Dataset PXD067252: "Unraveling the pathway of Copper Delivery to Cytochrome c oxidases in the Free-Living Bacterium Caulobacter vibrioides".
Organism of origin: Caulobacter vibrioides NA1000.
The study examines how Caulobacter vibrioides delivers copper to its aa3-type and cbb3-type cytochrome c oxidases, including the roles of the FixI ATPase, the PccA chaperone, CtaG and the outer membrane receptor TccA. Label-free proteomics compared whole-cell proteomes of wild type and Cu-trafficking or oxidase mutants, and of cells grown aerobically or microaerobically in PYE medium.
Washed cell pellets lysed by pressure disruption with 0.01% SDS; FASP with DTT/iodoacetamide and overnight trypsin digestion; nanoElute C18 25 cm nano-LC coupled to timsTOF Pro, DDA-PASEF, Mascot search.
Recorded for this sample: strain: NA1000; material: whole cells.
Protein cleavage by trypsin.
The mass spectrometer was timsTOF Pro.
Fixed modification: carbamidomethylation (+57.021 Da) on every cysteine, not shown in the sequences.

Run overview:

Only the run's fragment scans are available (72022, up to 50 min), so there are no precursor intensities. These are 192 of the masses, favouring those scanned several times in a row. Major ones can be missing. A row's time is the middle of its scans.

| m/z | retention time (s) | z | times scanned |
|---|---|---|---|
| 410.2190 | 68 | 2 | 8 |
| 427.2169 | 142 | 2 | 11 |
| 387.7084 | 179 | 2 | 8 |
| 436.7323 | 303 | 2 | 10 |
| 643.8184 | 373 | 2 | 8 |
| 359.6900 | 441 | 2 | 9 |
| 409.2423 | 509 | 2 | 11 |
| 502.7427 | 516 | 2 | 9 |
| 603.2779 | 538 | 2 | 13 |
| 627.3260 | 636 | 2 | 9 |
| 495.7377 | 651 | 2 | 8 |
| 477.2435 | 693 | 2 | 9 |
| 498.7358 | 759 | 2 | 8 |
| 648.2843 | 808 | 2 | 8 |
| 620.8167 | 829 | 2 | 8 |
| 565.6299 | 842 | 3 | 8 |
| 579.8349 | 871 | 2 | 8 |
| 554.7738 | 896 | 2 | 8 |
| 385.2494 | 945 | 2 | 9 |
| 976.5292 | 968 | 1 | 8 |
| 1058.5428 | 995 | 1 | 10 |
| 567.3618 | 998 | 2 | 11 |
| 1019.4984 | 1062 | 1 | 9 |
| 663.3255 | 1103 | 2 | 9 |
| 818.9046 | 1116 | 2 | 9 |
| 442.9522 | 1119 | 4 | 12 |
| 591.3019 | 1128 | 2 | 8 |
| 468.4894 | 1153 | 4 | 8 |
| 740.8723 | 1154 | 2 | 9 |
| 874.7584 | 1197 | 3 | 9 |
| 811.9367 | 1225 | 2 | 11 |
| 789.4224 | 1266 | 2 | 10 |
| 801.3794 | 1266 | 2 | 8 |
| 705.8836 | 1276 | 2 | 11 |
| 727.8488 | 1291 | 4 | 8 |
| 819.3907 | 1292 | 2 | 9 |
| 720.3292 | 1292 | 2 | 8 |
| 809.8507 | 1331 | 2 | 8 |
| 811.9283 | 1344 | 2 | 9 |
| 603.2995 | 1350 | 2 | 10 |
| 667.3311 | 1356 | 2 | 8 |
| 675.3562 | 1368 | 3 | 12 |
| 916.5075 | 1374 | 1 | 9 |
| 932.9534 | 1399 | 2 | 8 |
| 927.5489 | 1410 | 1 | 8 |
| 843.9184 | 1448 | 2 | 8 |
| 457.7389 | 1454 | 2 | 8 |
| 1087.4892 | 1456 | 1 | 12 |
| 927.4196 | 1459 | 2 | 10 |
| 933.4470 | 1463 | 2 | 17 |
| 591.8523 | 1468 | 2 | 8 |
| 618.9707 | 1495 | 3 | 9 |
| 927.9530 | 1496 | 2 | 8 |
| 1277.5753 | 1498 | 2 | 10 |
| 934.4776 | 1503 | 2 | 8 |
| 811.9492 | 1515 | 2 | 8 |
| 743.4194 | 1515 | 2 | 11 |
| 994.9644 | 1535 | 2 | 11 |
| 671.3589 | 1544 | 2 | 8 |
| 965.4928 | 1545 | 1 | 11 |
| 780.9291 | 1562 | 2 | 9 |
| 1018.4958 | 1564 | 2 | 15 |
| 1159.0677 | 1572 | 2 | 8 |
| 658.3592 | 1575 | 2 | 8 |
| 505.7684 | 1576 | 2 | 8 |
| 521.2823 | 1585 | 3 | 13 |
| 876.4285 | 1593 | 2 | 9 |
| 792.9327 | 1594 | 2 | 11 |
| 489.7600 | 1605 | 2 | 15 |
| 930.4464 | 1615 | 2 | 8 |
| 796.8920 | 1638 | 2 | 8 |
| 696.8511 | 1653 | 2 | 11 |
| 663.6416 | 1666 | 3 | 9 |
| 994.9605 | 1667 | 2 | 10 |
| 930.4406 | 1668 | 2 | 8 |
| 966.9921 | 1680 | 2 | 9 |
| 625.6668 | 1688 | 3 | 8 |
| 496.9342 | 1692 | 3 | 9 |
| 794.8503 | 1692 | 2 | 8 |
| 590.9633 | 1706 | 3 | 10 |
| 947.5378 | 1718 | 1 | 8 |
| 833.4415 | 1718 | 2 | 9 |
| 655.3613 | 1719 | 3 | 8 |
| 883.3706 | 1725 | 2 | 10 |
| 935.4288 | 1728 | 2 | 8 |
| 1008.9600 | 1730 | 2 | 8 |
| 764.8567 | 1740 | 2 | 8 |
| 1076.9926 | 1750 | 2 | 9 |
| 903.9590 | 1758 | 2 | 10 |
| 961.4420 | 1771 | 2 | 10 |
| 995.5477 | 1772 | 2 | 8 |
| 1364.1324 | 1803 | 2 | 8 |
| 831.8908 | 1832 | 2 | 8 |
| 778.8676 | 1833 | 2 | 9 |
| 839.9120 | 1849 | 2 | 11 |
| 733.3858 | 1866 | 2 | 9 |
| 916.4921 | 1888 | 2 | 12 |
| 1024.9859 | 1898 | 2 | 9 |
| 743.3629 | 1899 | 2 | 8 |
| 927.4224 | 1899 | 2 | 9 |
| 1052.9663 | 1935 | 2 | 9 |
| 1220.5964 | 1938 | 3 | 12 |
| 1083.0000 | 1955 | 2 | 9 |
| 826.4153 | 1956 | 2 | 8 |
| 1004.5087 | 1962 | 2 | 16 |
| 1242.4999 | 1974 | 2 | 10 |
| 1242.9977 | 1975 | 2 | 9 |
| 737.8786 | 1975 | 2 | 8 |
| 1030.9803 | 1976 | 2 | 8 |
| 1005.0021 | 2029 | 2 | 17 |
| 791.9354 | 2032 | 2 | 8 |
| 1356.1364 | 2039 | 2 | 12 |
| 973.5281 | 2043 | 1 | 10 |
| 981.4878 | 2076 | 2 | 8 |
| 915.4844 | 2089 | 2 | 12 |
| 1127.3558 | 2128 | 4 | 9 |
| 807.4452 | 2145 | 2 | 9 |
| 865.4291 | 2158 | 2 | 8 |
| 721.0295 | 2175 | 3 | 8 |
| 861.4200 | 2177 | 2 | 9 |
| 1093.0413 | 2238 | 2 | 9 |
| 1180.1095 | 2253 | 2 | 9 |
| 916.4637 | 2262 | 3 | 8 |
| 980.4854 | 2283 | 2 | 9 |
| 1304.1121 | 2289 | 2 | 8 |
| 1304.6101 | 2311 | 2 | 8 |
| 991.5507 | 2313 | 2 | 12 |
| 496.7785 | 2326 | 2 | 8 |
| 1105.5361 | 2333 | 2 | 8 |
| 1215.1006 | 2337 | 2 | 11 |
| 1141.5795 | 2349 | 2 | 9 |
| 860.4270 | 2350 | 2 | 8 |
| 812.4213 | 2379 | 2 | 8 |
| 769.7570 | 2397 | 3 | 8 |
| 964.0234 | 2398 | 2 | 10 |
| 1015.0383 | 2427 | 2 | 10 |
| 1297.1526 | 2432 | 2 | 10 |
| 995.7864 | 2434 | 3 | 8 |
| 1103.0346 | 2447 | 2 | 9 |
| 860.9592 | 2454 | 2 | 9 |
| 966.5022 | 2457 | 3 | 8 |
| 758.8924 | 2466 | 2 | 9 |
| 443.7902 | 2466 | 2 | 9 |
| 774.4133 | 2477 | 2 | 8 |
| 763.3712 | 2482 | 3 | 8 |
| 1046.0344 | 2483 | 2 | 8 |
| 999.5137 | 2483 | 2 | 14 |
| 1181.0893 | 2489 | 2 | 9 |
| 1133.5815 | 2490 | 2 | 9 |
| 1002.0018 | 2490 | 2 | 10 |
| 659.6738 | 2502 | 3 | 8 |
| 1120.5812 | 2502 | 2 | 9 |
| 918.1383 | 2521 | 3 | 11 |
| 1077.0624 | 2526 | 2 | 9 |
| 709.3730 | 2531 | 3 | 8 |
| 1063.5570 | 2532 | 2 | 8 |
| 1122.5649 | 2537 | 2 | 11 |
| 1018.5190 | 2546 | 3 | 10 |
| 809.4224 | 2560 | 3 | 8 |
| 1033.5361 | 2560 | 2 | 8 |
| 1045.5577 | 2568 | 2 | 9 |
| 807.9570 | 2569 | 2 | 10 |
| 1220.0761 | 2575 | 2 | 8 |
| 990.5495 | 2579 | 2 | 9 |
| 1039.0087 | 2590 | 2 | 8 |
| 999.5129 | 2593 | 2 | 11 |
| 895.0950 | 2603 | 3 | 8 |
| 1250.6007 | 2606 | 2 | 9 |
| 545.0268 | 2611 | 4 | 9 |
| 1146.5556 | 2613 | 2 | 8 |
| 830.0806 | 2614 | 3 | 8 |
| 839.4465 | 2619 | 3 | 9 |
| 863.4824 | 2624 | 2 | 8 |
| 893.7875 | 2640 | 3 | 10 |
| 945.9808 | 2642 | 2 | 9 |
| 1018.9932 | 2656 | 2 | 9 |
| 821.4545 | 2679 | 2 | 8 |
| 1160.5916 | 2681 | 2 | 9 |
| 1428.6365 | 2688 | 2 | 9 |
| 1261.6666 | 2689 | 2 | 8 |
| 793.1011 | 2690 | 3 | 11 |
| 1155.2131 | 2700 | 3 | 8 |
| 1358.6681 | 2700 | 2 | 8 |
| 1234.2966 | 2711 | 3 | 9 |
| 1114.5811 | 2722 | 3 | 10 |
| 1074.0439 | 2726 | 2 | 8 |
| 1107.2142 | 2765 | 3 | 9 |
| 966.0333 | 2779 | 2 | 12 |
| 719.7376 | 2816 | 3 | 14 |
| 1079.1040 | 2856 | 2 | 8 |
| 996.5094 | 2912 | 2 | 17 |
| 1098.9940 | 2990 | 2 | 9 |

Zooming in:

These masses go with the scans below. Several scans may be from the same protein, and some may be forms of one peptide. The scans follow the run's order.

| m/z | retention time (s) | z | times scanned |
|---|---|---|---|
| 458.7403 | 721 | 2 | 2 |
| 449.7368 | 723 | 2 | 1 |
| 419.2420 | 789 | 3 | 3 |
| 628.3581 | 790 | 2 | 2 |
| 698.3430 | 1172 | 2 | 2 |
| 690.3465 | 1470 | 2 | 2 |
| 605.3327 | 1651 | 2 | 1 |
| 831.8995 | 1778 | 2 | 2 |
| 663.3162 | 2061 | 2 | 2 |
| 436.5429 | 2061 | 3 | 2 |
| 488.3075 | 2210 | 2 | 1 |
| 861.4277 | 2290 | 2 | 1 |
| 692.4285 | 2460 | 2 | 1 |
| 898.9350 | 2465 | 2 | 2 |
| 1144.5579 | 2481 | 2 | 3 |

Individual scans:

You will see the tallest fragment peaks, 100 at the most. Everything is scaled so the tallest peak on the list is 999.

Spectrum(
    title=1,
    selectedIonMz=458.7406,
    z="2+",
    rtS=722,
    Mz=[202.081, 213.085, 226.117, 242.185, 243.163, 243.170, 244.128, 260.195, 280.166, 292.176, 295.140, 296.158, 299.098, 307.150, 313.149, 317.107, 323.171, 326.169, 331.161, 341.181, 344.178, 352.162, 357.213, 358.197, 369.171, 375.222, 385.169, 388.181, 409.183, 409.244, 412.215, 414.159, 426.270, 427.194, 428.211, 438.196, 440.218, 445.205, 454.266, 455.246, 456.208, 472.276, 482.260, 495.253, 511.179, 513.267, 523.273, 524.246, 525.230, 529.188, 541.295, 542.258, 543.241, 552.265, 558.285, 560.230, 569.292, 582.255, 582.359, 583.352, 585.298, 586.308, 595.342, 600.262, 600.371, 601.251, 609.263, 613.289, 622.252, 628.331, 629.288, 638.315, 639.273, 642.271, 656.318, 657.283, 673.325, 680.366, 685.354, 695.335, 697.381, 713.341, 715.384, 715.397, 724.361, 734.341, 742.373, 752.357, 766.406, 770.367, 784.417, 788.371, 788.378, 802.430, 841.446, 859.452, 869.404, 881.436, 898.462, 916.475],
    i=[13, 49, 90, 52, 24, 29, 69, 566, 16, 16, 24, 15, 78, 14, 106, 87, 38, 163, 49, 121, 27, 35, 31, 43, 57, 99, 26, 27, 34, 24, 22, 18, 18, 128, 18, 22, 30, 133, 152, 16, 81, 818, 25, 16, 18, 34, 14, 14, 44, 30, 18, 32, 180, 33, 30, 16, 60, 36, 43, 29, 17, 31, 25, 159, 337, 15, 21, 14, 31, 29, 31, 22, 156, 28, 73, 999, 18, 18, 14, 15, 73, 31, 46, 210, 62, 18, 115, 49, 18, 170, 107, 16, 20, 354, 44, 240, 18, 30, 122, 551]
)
Proposed peptides:
  GGSDKPDLK, firm
Source protein: Peptidyl-prolyl cis-trans isomerase (CCNA_01655, A0A0H3C7Y1)
Fragment assignments: 202.08 [b3], 213.09 [PD internal], 242.19 [y2-H2O], 243.17 [y2-NH3], 244.13 [DK internal], 260.20 [y2], 292.18 [y5-NH3^2], 299.10 [b4-H2O], 313.15 [SDK-H2O internal], 317.11 [b4], 326.17 [PDL internal], 331.16 [SDK internal], 341.18 [DKP internal], 357.21 [y3-H2O], 358.20 [y6^2], 375.22 [y3], 388.18 [GSDK internal], 427.19 [b5-H2O], 428.21 [SDKP internal], 445.21 [b5], 454.27 [y4-H2O], 455.25 [y4-NH3], 456.21 [DKPD internal], 472.28 [y4], 524.25 [b6-H2O], 525.23 [b6-NH3], 542.26 [b6], 582.36 [y5-H2O], 583.35 [y5-NH3], 600.37 [y5], 629.29 [a7], 639.27 [b7-H2O], 657.28 [b7], 697.38 [y6-H2O], 715.40 [y6], 742.37 [a8], 752.36 [b8-H2O], 770.37 [b8], 784.42 [y7-H2O], 802.43 [y7], 841.45 [y8-H2O], 859.45 [y8], 916.48 [p]

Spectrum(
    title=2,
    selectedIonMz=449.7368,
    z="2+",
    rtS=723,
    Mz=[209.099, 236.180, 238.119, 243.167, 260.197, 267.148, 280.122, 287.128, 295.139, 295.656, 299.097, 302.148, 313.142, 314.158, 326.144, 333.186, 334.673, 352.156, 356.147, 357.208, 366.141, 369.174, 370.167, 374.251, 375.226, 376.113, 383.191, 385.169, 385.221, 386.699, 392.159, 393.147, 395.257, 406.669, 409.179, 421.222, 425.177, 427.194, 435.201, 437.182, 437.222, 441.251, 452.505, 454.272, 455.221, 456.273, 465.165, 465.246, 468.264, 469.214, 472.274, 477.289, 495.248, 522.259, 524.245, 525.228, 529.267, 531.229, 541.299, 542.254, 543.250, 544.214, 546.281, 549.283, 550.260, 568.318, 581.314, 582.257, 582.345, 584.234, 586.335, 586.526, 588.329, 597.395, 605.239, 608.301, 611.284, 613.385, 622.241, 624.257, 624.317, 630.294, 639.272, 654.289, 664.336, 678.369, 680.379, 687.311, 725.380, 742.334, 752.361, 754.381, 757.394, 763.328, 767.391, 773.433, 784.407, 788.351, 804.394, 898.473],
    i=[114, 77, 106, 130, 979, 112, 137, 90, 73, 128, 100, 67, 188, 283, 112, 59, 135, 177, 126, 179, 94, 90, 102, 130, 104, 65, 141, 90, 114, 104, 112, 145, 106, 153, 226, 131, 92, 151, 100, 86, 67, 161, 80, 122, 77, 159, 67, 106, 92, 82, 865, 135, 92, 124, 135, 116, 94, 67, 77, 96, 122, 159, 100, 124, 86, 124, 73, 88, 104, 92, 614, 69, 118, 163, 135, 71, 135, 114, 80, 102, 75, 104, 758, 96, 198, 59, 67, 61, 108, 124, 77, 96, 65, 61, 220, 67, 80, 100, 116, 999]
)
Against scan 1, the neutral mass is about 18.01 Da lighter. The peaks in common include scan 1's y2, y3 and y4. Moved by the same mass: that scan's b4 to 299.10, b5 to 427.19, b6 to 524.25, b7 to 639.27, b8 to 752.36.
Proposed peptides:
  GGS[Dehydrated]DKPDLK, tentative
  GGSD[Dehydrated]KPDLK, speculative
The site of the modification is ambiguous.
Source protein: Peptidyl-prolyl cis-trans isomerase (CCNA_01655, A0A0H3C7Y1)
Fragment assignments (first sequence): 243.17 [y2-NH3], 260.20 [y2], 299.10 [b4], 357.21 [y3-H2O], 375.23 [y3], 409.18 [b5-H2O], 421.22 [y8^2], 427.19 [b5], 454.27 [y4-H2O], 472.27 [y4], 524.25 [b6], 622.24 [b7-NH3], 639.27 [b7], 752.36 [b8], 767.39 [y7-NH3], 784.41 [y7]

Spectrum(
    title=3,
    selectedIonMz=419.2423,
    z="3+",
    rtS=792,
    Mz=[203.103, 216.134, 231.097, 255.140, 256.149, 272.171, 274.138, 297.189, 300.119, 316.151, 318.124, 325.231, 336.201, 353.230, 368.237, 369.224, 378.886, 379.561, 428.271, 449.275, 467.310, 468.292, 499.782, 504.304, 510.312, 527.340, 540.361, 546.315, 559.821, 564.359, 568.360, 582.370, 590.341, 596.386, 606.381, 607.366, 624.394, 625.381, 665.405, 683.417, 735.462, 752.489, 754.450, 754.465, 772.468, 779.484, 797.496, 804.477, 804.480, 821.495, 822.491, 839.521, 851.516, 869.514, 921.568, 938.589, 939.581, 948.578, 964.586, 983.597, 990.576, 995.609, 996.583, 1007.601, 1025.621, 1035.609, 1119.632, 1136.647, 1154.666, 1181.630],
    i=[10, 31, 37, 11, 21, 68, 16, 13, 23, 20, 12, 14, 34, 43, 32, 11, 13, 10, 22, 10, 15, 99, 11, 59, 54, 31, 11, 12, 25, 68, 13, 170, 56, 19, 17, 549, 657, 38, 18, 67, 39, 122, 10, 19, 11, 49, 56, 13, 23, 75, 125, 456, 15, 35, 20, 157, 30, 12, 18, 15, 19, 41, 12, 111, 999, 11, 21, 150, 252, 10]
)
Proposed peptides:
  TESVSKPVRPR, firm
Source protein: Bifunctional protein GlmU (glmU, B8GYT1)
Fragment assignments: 203.10 [a2], 216.13 [SK internal], 231.10 [b2], 272.17 [y2], 274.14 [SVS internal], 300.12 [b3-H2O], 316.15 [ESV internal], 353.23 [PVR internal], 368.24 [y6-NH3^2], 428.27 [y3], 504.30 [y9-H2O^2], 510.31 [y4-NH3], 527.34 [y4], 607.37 [y5-NH3], 624.39 [y5], 735.46 [y6-NH3], 752.49 [y6], 822.49 [y7-NH3], 839.52 [y7], 921.57 [y8-NH3], 938.59 [y8], 1007.60 [y9-H2O], 1025.62 [y9], 1136.65 [y10-H2O], 1154.67 [y10]

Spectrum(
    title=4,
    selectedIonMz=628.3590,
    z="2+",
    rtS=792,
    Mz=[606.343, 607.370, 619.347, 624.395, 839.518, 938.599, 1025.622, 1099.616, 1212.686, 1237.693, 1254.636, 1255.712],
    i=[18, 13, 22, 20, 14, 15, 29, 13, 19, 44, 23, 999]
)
The same neutral mass as scan 3, at another charge and at about the same time. Shared peaks include that scan's y5, y7, y8 and y9.
Proposed peptides:
  TESVSKPVRPR, good
Source protein: Bifunctional protein GlmU (glmU, B8GYT1)
Fragment assignments: 607.37 [y5-NH3], 619.35 [p-H2O^2], 624.40 [y5], 839.52 [y7], 938.60 [y8], 1025.62 [y9], 1255.71 [p]

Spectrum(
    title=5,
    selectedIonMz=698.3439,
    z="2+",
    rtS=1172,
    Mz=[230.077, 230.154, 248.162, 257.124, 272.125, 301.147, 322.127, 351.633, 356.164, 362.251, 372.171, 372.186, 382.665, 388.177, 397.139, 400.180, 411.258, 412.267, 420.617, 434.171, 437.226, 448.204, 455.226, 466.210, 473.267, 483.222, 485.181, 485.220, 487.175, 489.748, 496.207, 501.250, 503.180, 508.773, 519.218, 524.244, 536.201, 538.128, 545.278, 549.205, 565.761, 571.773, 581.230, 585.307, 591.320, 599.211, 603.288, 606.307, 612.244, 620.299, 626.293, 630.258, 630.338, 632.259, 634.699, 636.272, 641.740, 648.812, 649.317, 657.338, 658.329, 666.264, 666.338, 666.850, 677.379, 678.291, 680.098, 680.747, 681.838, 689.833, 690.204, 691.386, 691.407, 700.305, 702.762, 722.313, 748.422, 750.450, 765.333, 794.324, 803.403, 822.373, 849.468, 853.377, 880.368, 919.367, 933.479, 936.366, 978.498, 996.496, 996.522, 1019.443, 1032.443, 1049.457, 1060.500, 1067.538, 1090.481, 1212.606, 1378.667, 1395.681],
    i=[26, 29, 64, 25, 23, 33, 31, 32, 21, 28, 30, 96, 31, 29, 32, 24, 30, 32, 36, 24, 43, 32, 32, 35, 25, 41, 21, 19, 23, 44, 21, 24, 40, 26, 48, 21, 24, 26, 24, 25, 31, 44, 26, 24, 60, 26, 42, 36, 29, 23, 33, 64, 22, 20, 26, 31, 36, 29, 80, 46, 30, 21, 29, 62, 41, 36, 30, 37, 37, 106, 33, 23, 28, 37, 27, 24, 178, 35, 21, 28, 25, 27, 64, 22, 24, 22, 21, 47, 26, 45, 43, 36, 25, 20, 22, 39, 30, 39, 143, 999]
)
Proposed peptides:
  VGDGAM[Oxidation]TGSGSVITK, firm
Source protein: Bifunctional protein GlmU (glmU, B8GYT1)
Fragment assignments: 230.15 [y2-H2O], 248.16 [y2], 272.13 [b3], 372.19 [a5], 400.18 [b5], 483.22 [b6-CH4SO], 489.75 [y10-H2O^2], 620.30 [y13^2], 630.26 [b7-H2O], 648.81 [y14^2], 689.83 [p-NH3^2], 691.41 [y7], 748.42 [y8], 849.47 [y9], 936.37 [b11], 978.50 [y10-H2O], 996.50 [y10], 1067.54 [y11], 1395.68 [p]

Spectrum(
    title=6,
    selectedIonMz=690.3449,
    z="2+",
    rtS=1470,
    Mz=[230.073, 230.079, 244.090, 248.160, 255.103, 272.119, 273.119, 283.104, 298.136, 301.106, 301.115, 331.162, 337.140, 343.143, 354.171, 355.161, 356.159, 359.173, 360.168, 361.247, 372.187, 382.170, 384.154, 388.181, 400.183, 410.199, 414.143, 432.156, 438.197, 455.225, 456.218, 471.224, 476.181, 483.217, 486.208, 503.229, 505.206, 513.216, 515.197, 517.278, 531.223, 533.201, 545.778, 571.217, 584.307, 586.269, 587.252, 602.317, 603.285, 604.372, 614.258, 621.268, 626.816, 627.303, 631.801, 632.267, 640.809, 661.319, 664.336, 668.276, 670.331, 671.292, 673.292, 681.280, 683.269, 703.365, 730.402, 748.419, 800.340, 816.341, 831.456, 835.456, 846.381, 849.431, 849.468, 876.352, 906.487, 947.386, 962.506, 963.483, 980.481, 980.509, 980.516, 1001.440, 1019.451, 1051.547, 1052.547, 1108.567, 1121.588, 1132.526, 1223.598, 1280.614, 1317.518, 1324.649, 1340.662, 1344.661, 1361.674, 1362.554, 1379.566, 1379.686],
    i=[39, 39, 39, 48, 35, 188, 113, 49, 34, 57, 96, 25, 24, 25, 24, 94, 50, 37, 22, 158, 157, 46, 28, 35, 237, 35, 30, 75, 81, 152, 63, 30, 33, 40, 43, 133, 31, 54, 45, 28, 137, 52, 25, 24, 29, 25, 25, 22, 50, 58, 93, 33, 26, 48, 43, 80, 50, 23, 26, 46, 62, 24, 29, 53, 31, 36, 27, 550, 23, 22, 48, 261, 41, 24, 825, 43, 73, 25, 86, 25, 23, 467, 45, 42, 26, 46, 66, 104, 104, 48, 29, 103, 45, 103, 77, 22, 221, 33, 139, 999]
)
Against scan 5, this peptide measures about 16.00 Da lighter. Shared peaks include scan 5's b5, y2, y8 and y9. Shifted by that mass, divided by the ion's charge: scan 5's y10 to 980.51, y11 to 1051.55, y14^2 to 640.81.
Proposed peptides:
  VGDGAMTGSGSVITK, firm
Source protein: Bifunctional protein GlmU (glmU, B8GYT1)
Fragment assignments: 230.08 [GDG internal], 248.16 [y2], 301.12 [GDGA internal], 331.16 [SGSV internal], 361.25 [y3], 372.19 [a5], 382.17 [b5-H2O], 400.18 [b5], 503.23 [a6], 513.22 [b6-H2O], 517.28 [y11-H2O^2], 531.22 [b6], 545.78 [y12-H2O^2], 604.37 [y6], 614.26 [b7-H2O], 631.80 [y14-H2O^2], 632.27 [b7], 640.81 [y14^2], 671.29 [b8-H2O], 730.40 [y8-H2O], 748.42 [y8], 831.46 [y9-H2O], 849.47 [y9], 962.51 [y10-H2O], 963.48 [y10-NH3], 980.51 [y10], 1001.44 [b12-H2O], 1019.45 [b12], 1051.55 [y11], 1108.57 [y12], 1132.53 [b13], 1223.60 [y13], 1280.61 [y14], 1379.69 [p]

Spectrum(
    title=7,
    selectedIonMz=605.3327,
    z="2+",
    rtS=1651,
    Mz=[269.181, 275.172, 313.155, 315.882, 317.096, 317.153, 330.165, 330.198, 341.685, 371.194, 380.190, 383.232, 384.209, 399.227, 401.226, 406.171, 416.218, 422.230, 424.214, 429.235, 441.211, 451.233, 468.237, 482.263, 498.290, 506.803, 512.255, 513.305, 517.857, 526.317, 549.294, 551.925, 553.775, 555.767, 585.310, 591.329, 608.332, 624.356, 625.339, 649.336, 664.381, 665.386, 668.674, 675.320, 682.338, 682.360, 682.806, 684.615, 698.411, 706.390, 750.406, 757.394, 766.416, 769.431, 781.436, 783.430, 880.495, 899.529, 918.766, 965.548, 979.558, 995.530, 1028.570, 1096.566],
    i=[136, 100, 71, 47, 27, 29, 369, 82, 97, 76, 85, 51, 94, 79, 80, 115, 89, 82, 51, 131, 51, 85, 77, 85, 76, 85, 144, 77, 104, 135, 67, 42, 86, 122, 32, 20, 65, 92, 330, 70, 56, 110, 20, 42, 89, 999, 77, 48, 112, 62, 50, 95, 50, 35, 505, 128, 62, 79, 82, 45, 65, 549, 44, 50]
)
Proposed peptides:
  LTDVVGLAHER, firm
Source protein: Bifunctional protein GlmU (glmU, B8GYT1)
Fragment assignments: 330.17 [b3], 341.69 [y6^2], 371.19 [DVVG internal], 429.24 [b4], 512.26 [y4], 625.34 [y5], 682.36 [y6], 698.41 [b7], 769.43 [b8], 781.44 [y7], 880.50 [y8], 995.53 [y9], 1096.57 [y10]

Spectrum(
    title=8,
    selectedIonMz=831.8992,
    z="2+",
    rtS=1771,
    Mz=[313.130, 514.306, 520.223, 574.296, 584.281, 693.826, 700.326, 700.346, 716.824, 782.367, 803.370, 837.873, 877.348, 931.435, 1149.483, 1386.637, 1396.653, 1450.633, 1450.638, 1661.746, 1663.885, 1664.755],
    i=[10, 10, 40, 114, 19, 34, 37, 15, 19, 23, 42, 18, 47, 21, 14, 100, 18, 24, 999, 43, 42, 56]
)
Proposed peptides:
  VIPGFM[Oxidation]AQGGDPSGTGR, good
Source protein: Peptidyl-prolyl cis-trans isomerase (CCNA_01655, A0A0H3C7Y1)
Fragment assignments: 514.31 [b5], 520.22 [PGFM[Oxidation]A internal], 574.30 [y6], 716.82 [y15-H2O^2], 782.37 [y16^2], 803.37 [y9], 931.44 [y10], 1149.48 [y12], 1386.64 [y15-CH4SO], 1450.64 [y15]

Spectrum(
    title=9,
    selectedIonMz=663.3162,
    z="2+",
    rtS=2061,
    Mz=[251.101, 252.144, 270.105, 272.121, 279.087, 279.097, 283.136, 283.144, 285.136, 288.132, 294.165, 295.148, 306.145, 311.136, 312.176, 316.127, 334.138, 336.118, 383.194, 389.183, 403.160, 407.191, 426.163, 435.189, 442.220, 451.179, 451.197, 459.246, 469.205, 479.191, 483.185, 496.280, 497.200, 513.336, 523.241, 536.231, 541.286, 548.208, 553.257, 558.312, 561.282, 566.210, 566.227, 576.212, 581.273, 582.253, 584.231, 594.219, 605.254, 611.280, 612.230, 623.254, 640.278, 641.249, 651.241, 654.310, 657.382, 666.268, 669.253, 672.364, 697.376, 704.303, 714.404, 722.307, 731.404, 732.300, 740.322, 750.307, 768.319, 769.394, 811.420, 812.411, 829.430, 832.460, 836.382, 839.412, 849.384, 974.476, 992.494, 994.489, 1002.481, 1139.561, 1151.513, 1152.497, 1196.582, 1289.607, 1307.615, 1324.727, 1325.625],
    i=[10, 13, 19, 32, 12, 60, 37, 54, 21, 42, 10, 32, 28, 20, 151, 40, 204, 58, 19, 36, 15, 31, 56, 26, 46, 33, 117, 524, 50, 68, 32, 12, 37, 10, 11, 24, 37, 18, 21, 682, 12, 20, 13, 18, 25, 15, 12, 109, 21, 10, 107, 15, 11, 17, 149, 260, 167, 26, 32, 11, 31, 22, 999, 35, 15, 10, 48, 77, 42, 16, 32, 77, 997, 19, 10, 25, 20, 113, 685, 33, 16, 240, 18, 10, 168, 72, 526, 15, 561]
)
Proposed peptides:
  EGFYDGVVFHR, firm
Source protein: Peptidyl-prolyl cis-trans isomerase (CCNA_01655, A0A0H3C7Y1)
Fragment assignments: 251.10 [YD-CO internal], 272.12 [DGV internal], 279.10 [YD internal], 283.14 [FY-CO internal], 285.14 [FH internal], 294.17 [y2-H2O], 295.15 [y2-NH3], 306.15 [a3], 311.14 [FY internal], 312.18 [y2], 316.13 [b3-H2O], 334.14 [b3], 336.12 [YDG internal], 426.16 [FYD internal], 435.19 [YDGV internal], 442.22 [y3-NH3], 459.25 [y3], 469.21 [a4], 479.19 [b4-H2O], 483.19 [GFYD internal], 497.20 [b4], 541.29 [y4-NH3], 558.31 [y4], 561.28 [y9-H2O^2], 584.23 [a5], 594.22 [b5-H2O], 612.23 [b5], 651.24 [b6-H2O], 654.31 [p-H2O^2], 657.38 [y5], 669.25 [b6], 697.38 [y6-NH3], 714.40 [y6], 740.32 [a7], 750.31 [b7-H2O], 768.32 [b7], 811.42 [y7-H2O], 812.41 [y7-NH3], 829.43 [y7], 849.38 [b8-H2O], 974.48 [y8-H2O], 992.49 [y8], 1139.56 [y9], 1151.51 [b10], 1196.58 [y10], 1325.63 [p]

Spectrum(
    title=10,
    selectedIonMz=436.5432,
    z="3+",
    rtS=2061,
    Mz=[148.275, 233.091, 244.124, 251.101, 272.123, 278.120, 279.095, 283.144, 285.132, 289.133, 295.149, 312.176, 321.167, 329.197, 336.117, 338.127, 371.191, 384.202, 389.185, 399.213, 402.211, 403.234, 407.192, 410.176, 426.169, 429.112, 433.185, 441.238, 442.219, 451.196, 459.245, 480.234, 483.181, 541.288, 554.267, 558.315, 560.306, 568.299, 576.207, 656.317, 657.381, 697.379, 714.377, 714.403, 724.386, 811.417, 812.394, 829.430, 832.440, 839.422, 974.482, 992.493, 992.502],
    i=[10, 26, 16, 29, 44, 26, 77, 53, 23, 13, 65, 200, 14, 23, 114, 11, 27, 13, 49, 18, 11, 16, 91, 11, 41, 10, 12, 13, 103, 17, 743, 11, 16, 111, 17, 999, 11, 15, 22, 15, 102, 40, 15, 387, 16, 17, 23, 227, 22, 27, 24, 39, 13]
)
Relative to scan 9, the neutral mass is about 18.01 Da lighter. The peaks in common include scan 9's y2, y3, y4, y5, y6, y7 and y8.
Proposed peptides:
  [Glu->pyro-Glu]-EGFYDGVVFHR, fair
Source protein: Peptidyl-prolyl cis-trans isomerase (CCNA_01655, A0A0H3C7Y1), if the peptide is right
Fragment assignments: 251.10 [YD-CO internal], 272.12 [DGV internal], 279.10 [YD internal], 285.13 [FH internal], 295.15 [y2-NH3], 312.18 [y2], 329.20 [y5^2], 336.12 [YDG internal], 371.19 [DGVV internal], 384.20 [VFH internal], 403.23 [GVVF internal], 441.24 [y3-H2O], 442.22 [y3-NH3], 459.25 [y3], 541.29 [y4-NH3], 558.32 [y4], 576.21 [b5-H2O], 657.38 [y5], 697.38 [y6-NH3], 714.40 [y6], 811.42 [y7-H2O], 829.43 [y7], 974.48 [y8-H2O], 992.49 [y8]

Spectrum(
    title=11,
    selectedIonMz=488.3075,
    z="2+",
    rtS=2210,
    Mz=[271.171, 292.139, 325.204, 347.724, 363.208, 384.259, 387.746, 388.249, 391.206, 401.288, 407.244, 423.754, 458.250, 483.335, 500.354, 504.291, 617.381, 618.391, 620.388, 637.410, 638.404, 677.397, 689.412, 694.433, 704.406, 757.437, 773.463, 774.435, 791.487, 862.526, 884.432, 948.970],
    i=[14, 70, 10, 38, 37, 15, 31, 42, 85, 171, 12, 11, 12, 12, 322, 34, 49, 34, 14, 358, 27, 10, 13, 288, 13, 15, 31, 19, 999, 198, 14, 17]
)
Proposed peptides:
  LAPGHVLLR, firm
Source protein: Bifunctional protein GlmU (glmU, B8GYT1)
Fragment assignments: 271.17 [y2-NH3], 292.14 [PGH internal], 347.72 [y6^2], 384.26 [y3-NH3], 391.21 [PGHV internal], 401.29 [y3], 458.25 [b5-H2O], 500.35 [y4], 504.29 [PGHVL internal], 620.39 [y5-NH3], 637.41 [y5], 694.43 [y6], 791.49 [y7], 862.53 [y8]

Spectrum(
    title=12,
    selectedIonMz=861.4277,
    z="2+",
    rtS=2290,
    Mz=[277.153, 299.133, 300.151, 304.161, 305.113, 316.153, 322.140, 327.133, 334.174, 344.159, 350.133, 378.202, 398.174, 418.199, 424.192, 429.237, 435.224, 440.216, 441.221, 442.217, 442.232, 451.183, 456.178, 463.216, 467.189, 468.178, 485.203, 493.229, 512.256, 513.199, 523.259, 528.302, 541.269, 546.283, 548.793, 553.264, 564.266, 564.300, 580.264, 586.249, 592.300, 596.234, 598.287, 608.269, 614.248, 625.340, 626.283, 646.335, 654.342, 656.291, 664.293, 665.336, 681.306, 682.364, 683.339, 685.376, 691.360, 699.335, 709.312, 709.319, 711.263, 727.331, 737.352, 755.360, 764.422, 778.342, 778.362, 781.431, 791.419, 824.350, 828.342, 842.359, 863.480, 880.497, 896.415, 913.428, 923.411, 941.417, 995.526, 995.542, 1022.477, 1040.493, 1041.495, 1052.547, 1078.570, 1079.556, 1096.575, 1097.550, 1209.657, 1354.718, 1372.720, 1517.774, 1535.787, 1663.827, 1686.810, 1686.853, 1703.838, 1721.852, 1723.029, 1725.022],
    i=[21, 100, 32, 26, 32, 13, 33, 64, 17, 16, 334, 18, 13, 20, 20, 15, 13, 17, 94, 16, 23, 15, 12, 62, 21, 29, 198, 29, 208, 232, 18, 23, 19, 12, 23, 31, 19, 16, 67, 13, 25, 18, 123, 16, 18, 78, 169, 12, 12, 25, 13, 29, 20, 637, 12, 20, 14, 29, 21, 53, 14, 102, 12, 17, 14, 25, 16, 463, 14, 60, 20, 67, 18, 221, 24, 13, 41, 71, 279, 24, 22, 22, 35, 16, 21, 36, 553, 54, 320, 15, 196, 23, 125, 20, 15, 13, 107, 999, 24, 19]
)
Against scan 7, the neutral mass is about 512.19 Da heavier. Recurring here: scan 7's y4, y5, y6, y7, y8, y9 and y10. Moved by the same mass: that scan's b3 to 842.36 (b7 here), b4 to 941.42 (b8 here).
Proposed peptides:
  GEYYLTDVVGLAHER, firm
Source protein: Bifunctional protein GlmU (glmU, B8GYT1)
Fragment assignments: 277.15 [YL internal], 304.16 [y2], 316.15 [TDV internal], 322.14 [a3], 327.13 [YY internal], 350.13 [b3], 378.20 [YLT internal], 424.19 [y3-NH3], 429.24 [LTDV internal], 440.22 [YYL internal], 441.22 [y3], 456.18 [EYY internal], 485.20 [a4], 493.23 [YLTD internal], 512.26 [y4], 513.20 [b4], 541.27 [YYLT internal], 548.79 [y10^2], 598.29 [a5], 608.27 [b5-H2O], 625.34 [y5], 626.28 [b5], 665.34 [y6-NH3], 682.36 [y6], 699.34 [a6], 709.32 [b6-H2O], 727.33 [b6], 781.43 [y7], 824.35 [b7-H2O], 842.36 [b7], 863.48 [y8-NH3], 880.50 [y8], 913.43 [a8], 923.41 [b8-H2O], 941.42 [b8], 995.53 [y9], 1022.48 [b9-H2O], 1040.49 [b9], 1078.57 [y10-H2O], 1079.56 [y10-NH3], 1096.58 [y10], 1209.66 [y11], 1354.72 [y12-H2O], 1372.72 [y12], 1517.77 [y13-H2O], 1535.79 [y13], 1721.85 [p]

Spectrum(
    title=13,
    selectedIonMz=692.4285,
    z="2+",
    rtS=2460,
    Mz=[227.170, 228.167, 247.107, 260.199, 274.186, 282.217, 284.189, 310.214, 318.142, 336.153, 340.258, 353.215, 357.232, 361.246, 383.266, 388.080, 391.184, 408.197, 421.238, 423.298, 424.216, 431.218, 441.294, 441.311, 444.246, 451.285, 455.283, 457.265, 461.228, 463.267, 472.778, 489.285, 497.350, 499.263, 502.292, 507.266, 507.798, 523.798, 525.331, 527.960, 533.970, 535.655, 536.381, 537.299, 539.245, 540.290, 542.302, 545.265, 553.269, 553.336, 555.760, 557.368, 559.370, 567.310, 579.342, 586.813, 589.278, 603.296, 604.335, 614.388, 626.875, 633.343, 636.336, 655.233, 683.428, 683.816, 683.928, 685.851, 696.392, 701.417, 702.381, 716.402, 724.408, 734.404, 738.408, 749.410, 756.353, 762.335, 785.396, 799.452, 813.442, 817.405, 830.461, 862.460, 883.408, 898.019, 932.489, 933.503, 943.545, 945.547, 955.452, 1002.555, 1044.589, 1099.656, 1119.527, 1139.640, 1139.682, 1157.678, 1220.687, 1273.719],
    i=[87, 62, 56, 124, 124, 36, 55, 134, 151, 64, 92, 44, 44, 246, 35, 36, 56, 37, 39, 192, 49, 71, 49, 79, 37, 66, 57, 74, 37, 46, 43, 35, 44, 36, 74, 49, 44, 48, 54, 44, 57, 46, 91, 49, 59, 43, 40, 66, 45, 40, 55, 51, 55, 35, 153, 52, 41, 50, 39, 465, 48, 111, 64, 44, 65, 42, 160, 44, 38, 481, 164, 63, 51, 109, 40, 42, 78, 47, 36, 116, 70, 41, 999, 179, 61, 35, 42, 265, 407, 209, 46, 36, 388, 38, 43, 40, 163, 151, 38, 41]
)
Proposed peptides:
  LILTLESGPVTIK, firm
Source protein: Peptidyl-prolyl cis-trans isomerase (CCNA_01655, A0A0H3C7Y1)
Fragment assignments: 260.20 [y2], 340.26 [b3], 361.25 [y3], 423.30 [b4-H2O], 441.31 [b4], 457.27 [LTLE internal], 463.27 [y9-H2O^2], 536.38 [b5-H2O], 557.37 [y5], 579.34 [y11^2], 614.39 [y6], 626.88 [y12-H2O^2], 683.43 [b6], 701.42 [y7], 813.44 [y8-NH3], 830.46 [y8], 943.55 [y9], 1044.59 [y10], 1139.68 [y11-H2O], 1157.68 [y11]

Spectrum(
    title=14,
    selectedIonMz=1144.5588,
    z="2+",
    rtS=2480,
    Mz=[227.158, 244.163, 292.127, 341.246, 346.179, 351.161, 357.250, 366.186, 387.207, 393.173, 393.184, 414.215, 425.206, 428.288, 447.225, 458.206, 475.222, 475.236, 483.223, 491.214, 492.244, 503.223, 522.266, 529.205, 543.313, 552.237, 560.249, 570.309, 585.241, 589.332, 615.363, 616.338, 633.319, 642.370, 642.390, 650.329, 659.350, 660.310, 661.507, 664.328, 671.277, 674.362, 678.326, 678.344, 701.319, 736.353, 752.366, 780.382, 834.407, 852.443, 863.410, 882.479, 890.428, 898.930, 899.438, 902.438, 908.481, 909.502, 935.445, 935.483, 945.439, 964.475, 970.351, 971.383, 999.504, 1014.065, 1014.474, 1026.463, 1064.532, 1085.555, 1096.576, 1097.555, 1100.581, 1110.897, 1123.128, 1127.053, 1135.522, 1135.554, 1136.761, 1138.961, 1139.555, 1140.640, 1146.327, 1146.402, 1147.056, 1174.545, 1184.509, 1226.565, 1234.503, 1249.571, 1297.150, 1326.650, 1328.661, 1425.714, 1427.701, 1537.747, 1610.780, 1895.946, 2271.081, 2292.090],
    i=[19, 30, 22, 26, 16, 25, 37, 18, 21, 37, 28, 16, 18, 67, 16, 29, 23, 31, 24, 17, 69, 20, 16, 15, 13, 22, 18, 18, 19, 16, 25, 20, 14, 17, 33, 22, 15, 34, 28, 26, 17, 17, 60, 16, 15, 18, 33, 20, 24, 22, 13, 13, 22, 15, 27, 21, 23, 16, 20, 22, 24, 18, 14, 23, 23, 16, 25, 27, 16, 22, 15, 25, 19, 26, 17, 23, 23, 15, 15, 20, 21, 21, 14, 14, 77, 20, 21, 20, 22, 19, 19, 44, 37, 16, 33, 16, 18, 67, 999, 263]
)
Proposed peptides:
  QYTVWGQVTEGMEHVDALPK, firm
Source protein: Peptidyl-prolyl cis-trans isomerase (CCNA_01655, A0A0H3C7Y1)
Fragment assignments: 244.16 [y2], 292.13 [b2], 357.25 [y3], 393.17 [b3], 428.29 [y4], 475.22 [b4-NH3], 492.24 [b4], 543.31 [y5], 642.39 [y6], 650.33 [a5], 660.31 [b5-H2O], 678.33 [b5], 863.41 [b7], 890.43 [y16-NH3^2], 898.93 [y16^2], 899.44 [y16^2+i], 908.48 [y8], 945.44 [b8-NH3], 1014.47 [b18-NH3^2], 1135.55 [p-H2O^2], 1174.55 [b10-H2O], 1249.57 [b11], 1326.65 [y12], 1425.71 [y13], 1610.78 [y15], 1895.95 [y17]

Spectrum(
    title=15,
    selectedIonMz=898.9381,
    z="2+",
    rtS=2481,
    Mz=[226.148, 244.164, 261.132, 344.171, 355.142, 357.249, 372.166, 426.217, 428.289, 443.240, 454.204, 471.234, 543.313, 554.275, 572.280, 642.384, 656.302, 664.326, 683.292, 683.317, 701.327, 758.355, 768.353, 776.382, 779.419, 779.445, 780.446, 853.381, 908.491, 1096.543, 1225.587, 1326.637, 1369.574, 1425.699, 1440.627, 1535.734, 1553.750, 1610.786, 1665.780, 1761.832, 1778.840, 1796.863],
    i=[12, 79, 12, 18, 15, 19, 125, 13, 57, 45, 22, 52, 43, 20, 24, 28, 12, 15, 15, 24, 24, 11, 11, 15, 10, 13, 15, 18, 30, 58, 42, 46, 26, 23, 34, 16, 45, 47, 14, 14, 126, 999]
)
Compared with scan 14, the neutral mass is about 491.24 Da lighter. The peaks in common include scan 14's y3, y4, y5, y6, y8, y12, y13 and y15. Shifted by that mass: scan 14's b7 to 372.17 (b3 here).
Proposed peptides:
  WGQVTEGMEHVDALPK, firm
Source protein: Peptidyl-prolyl cis-trans isomerase (CCNA_01655, A0A0H3C7Y1)
Fragment assignments: 244.16 [y2], 344.17 [a3], 355.14 [b3-NH3], 357.25 [y3], 372.17 [b3], 428.29 [y4], 443.24 [a4], 454.20 [b4-NH3], 471.23 [b4], 543.31 [y5], 554.28 [b5-H2O], 572.28 [b5], 642.38 [y6], 683.32 [b6-H2O], 701.33 [b6], 758.36 [b7], 768.35 [b14-H2O^2], 779.45 [y7], 908.49 [y8], 1096.54 [y10], 1225.59 [y11], 1326.64 [y12], 1369.57 [b12], 1425.70 [y13], 1440.63 [b13], 1535.73 [y14-H2O], 1553.75 [y14], 1610.79 [y15], 1796.86 [p]

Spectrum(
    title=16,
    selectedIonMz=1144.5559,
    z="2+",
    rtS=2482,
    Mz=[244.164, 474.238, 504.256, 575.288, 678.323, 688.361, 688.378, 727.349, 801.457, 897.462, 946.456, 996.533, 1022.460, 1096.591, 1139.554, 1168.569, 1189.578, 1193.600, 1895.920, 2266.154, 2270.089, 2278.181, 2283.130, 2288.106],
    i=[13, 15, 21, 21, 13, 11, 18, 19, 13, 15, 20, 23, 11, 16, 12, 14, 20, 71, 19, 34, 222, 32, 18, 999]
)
The same precursor as scan 14 and at about the same time. The peaks in common include that scan's b5, y2 and y17.
Proposed peptides:
  QYTVWGQVTEGMEHVDALPK, tentative
Source protein: Peptidyl-prolyl cis-trans isomerase (CCNA_01655, A0A0H3C7Y1), if the peptide is right
Fragment assignments: 244.16 [y2], 474.24 [b4-H2O], 678.32 [b5], 1895.92 [y17], 2288.11 [p]

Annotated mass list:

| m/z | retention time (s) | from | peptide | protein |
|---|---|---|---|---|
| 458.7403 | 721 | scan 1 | GGSDKPDLK | Peptidyl-prolyl cis-trans isomerase (A0A0H3C7Y1) |
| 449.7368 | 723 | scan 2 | GGS[Dehydrated]DKPDLK (site uncertain) | Peptidyl-prolyl cis-trans isomerase (A0A0H3C7Y1) |
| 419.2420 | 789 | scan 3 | TESVSKPVRPR | glmU |
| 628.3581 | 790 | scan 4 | TESVSKPVRPR | glmU |
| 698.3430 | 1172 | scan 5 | VGDGAM[Oxidation]TGSGSVITK | glmU |
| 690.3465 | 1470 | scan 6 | VGDGAMTGSGSVITK | glmU |
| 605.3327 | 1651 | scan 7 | LTDVVGLAHER | glmU |
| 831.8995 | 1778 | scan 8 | VIPGFM[Oxidation]AQGGDPSGTGR | Peptidyl-prolyl cis-trans isomerase (A0A0H3C7Y1) |
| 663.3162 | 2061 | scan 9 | EGFYDGVVFHR | Peptidyl-prolyl cis-trans isomerase (A0A0H3C7Y1) |
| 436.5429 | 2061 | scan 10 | [Glu->pyro-Glu]-EGFYDGVVFHR (uncertain) | Peptidyl-prolyl cis-trans isomerase (A0A0H3C7Y1), if the peptide is right |
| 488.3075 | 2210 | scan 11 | LAPGHVLLR | glmU |
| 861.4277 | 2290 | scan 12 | GEYYLTDVVGLAHER | glmU |
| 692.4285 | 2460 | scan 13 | LILTLESGPVTIK | Peptidyl-prolyl cis-trans isomerase (A0A0H3C7Y1) |
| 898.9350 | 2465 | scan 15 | WGQVTEGMEHVDALPK | Peptidyl-prolyl cis-trans isomerase (A0A0H3C7Y1) |
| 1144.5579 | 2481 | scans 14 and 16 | QYTVWGQVTEGMEHVDALPK | Peptidyl-prolyl cis-trans isomerase (A0A0H3C7Y1) |

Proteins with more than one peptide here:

- Scans 1, 2, 8, 9, 13, 14 and 15: 6 peptides of Peptidyl-prolyl cis-trans isomerase (CCNA_01655, A0A0H3C7Y1). These scans cover residues 9-21, 40-76 and 117-136 of its 155 residues. Scans 10 and 16 may belong here too.
- Scans 3, 4, 5, 6, 7, 11 and 12: 5 peptides of Bifunctional protein GlmU (glmU, B8GYT1). These scans cover residues 2-12, 154-162, 205-219 and 408-422 of its 462 residues.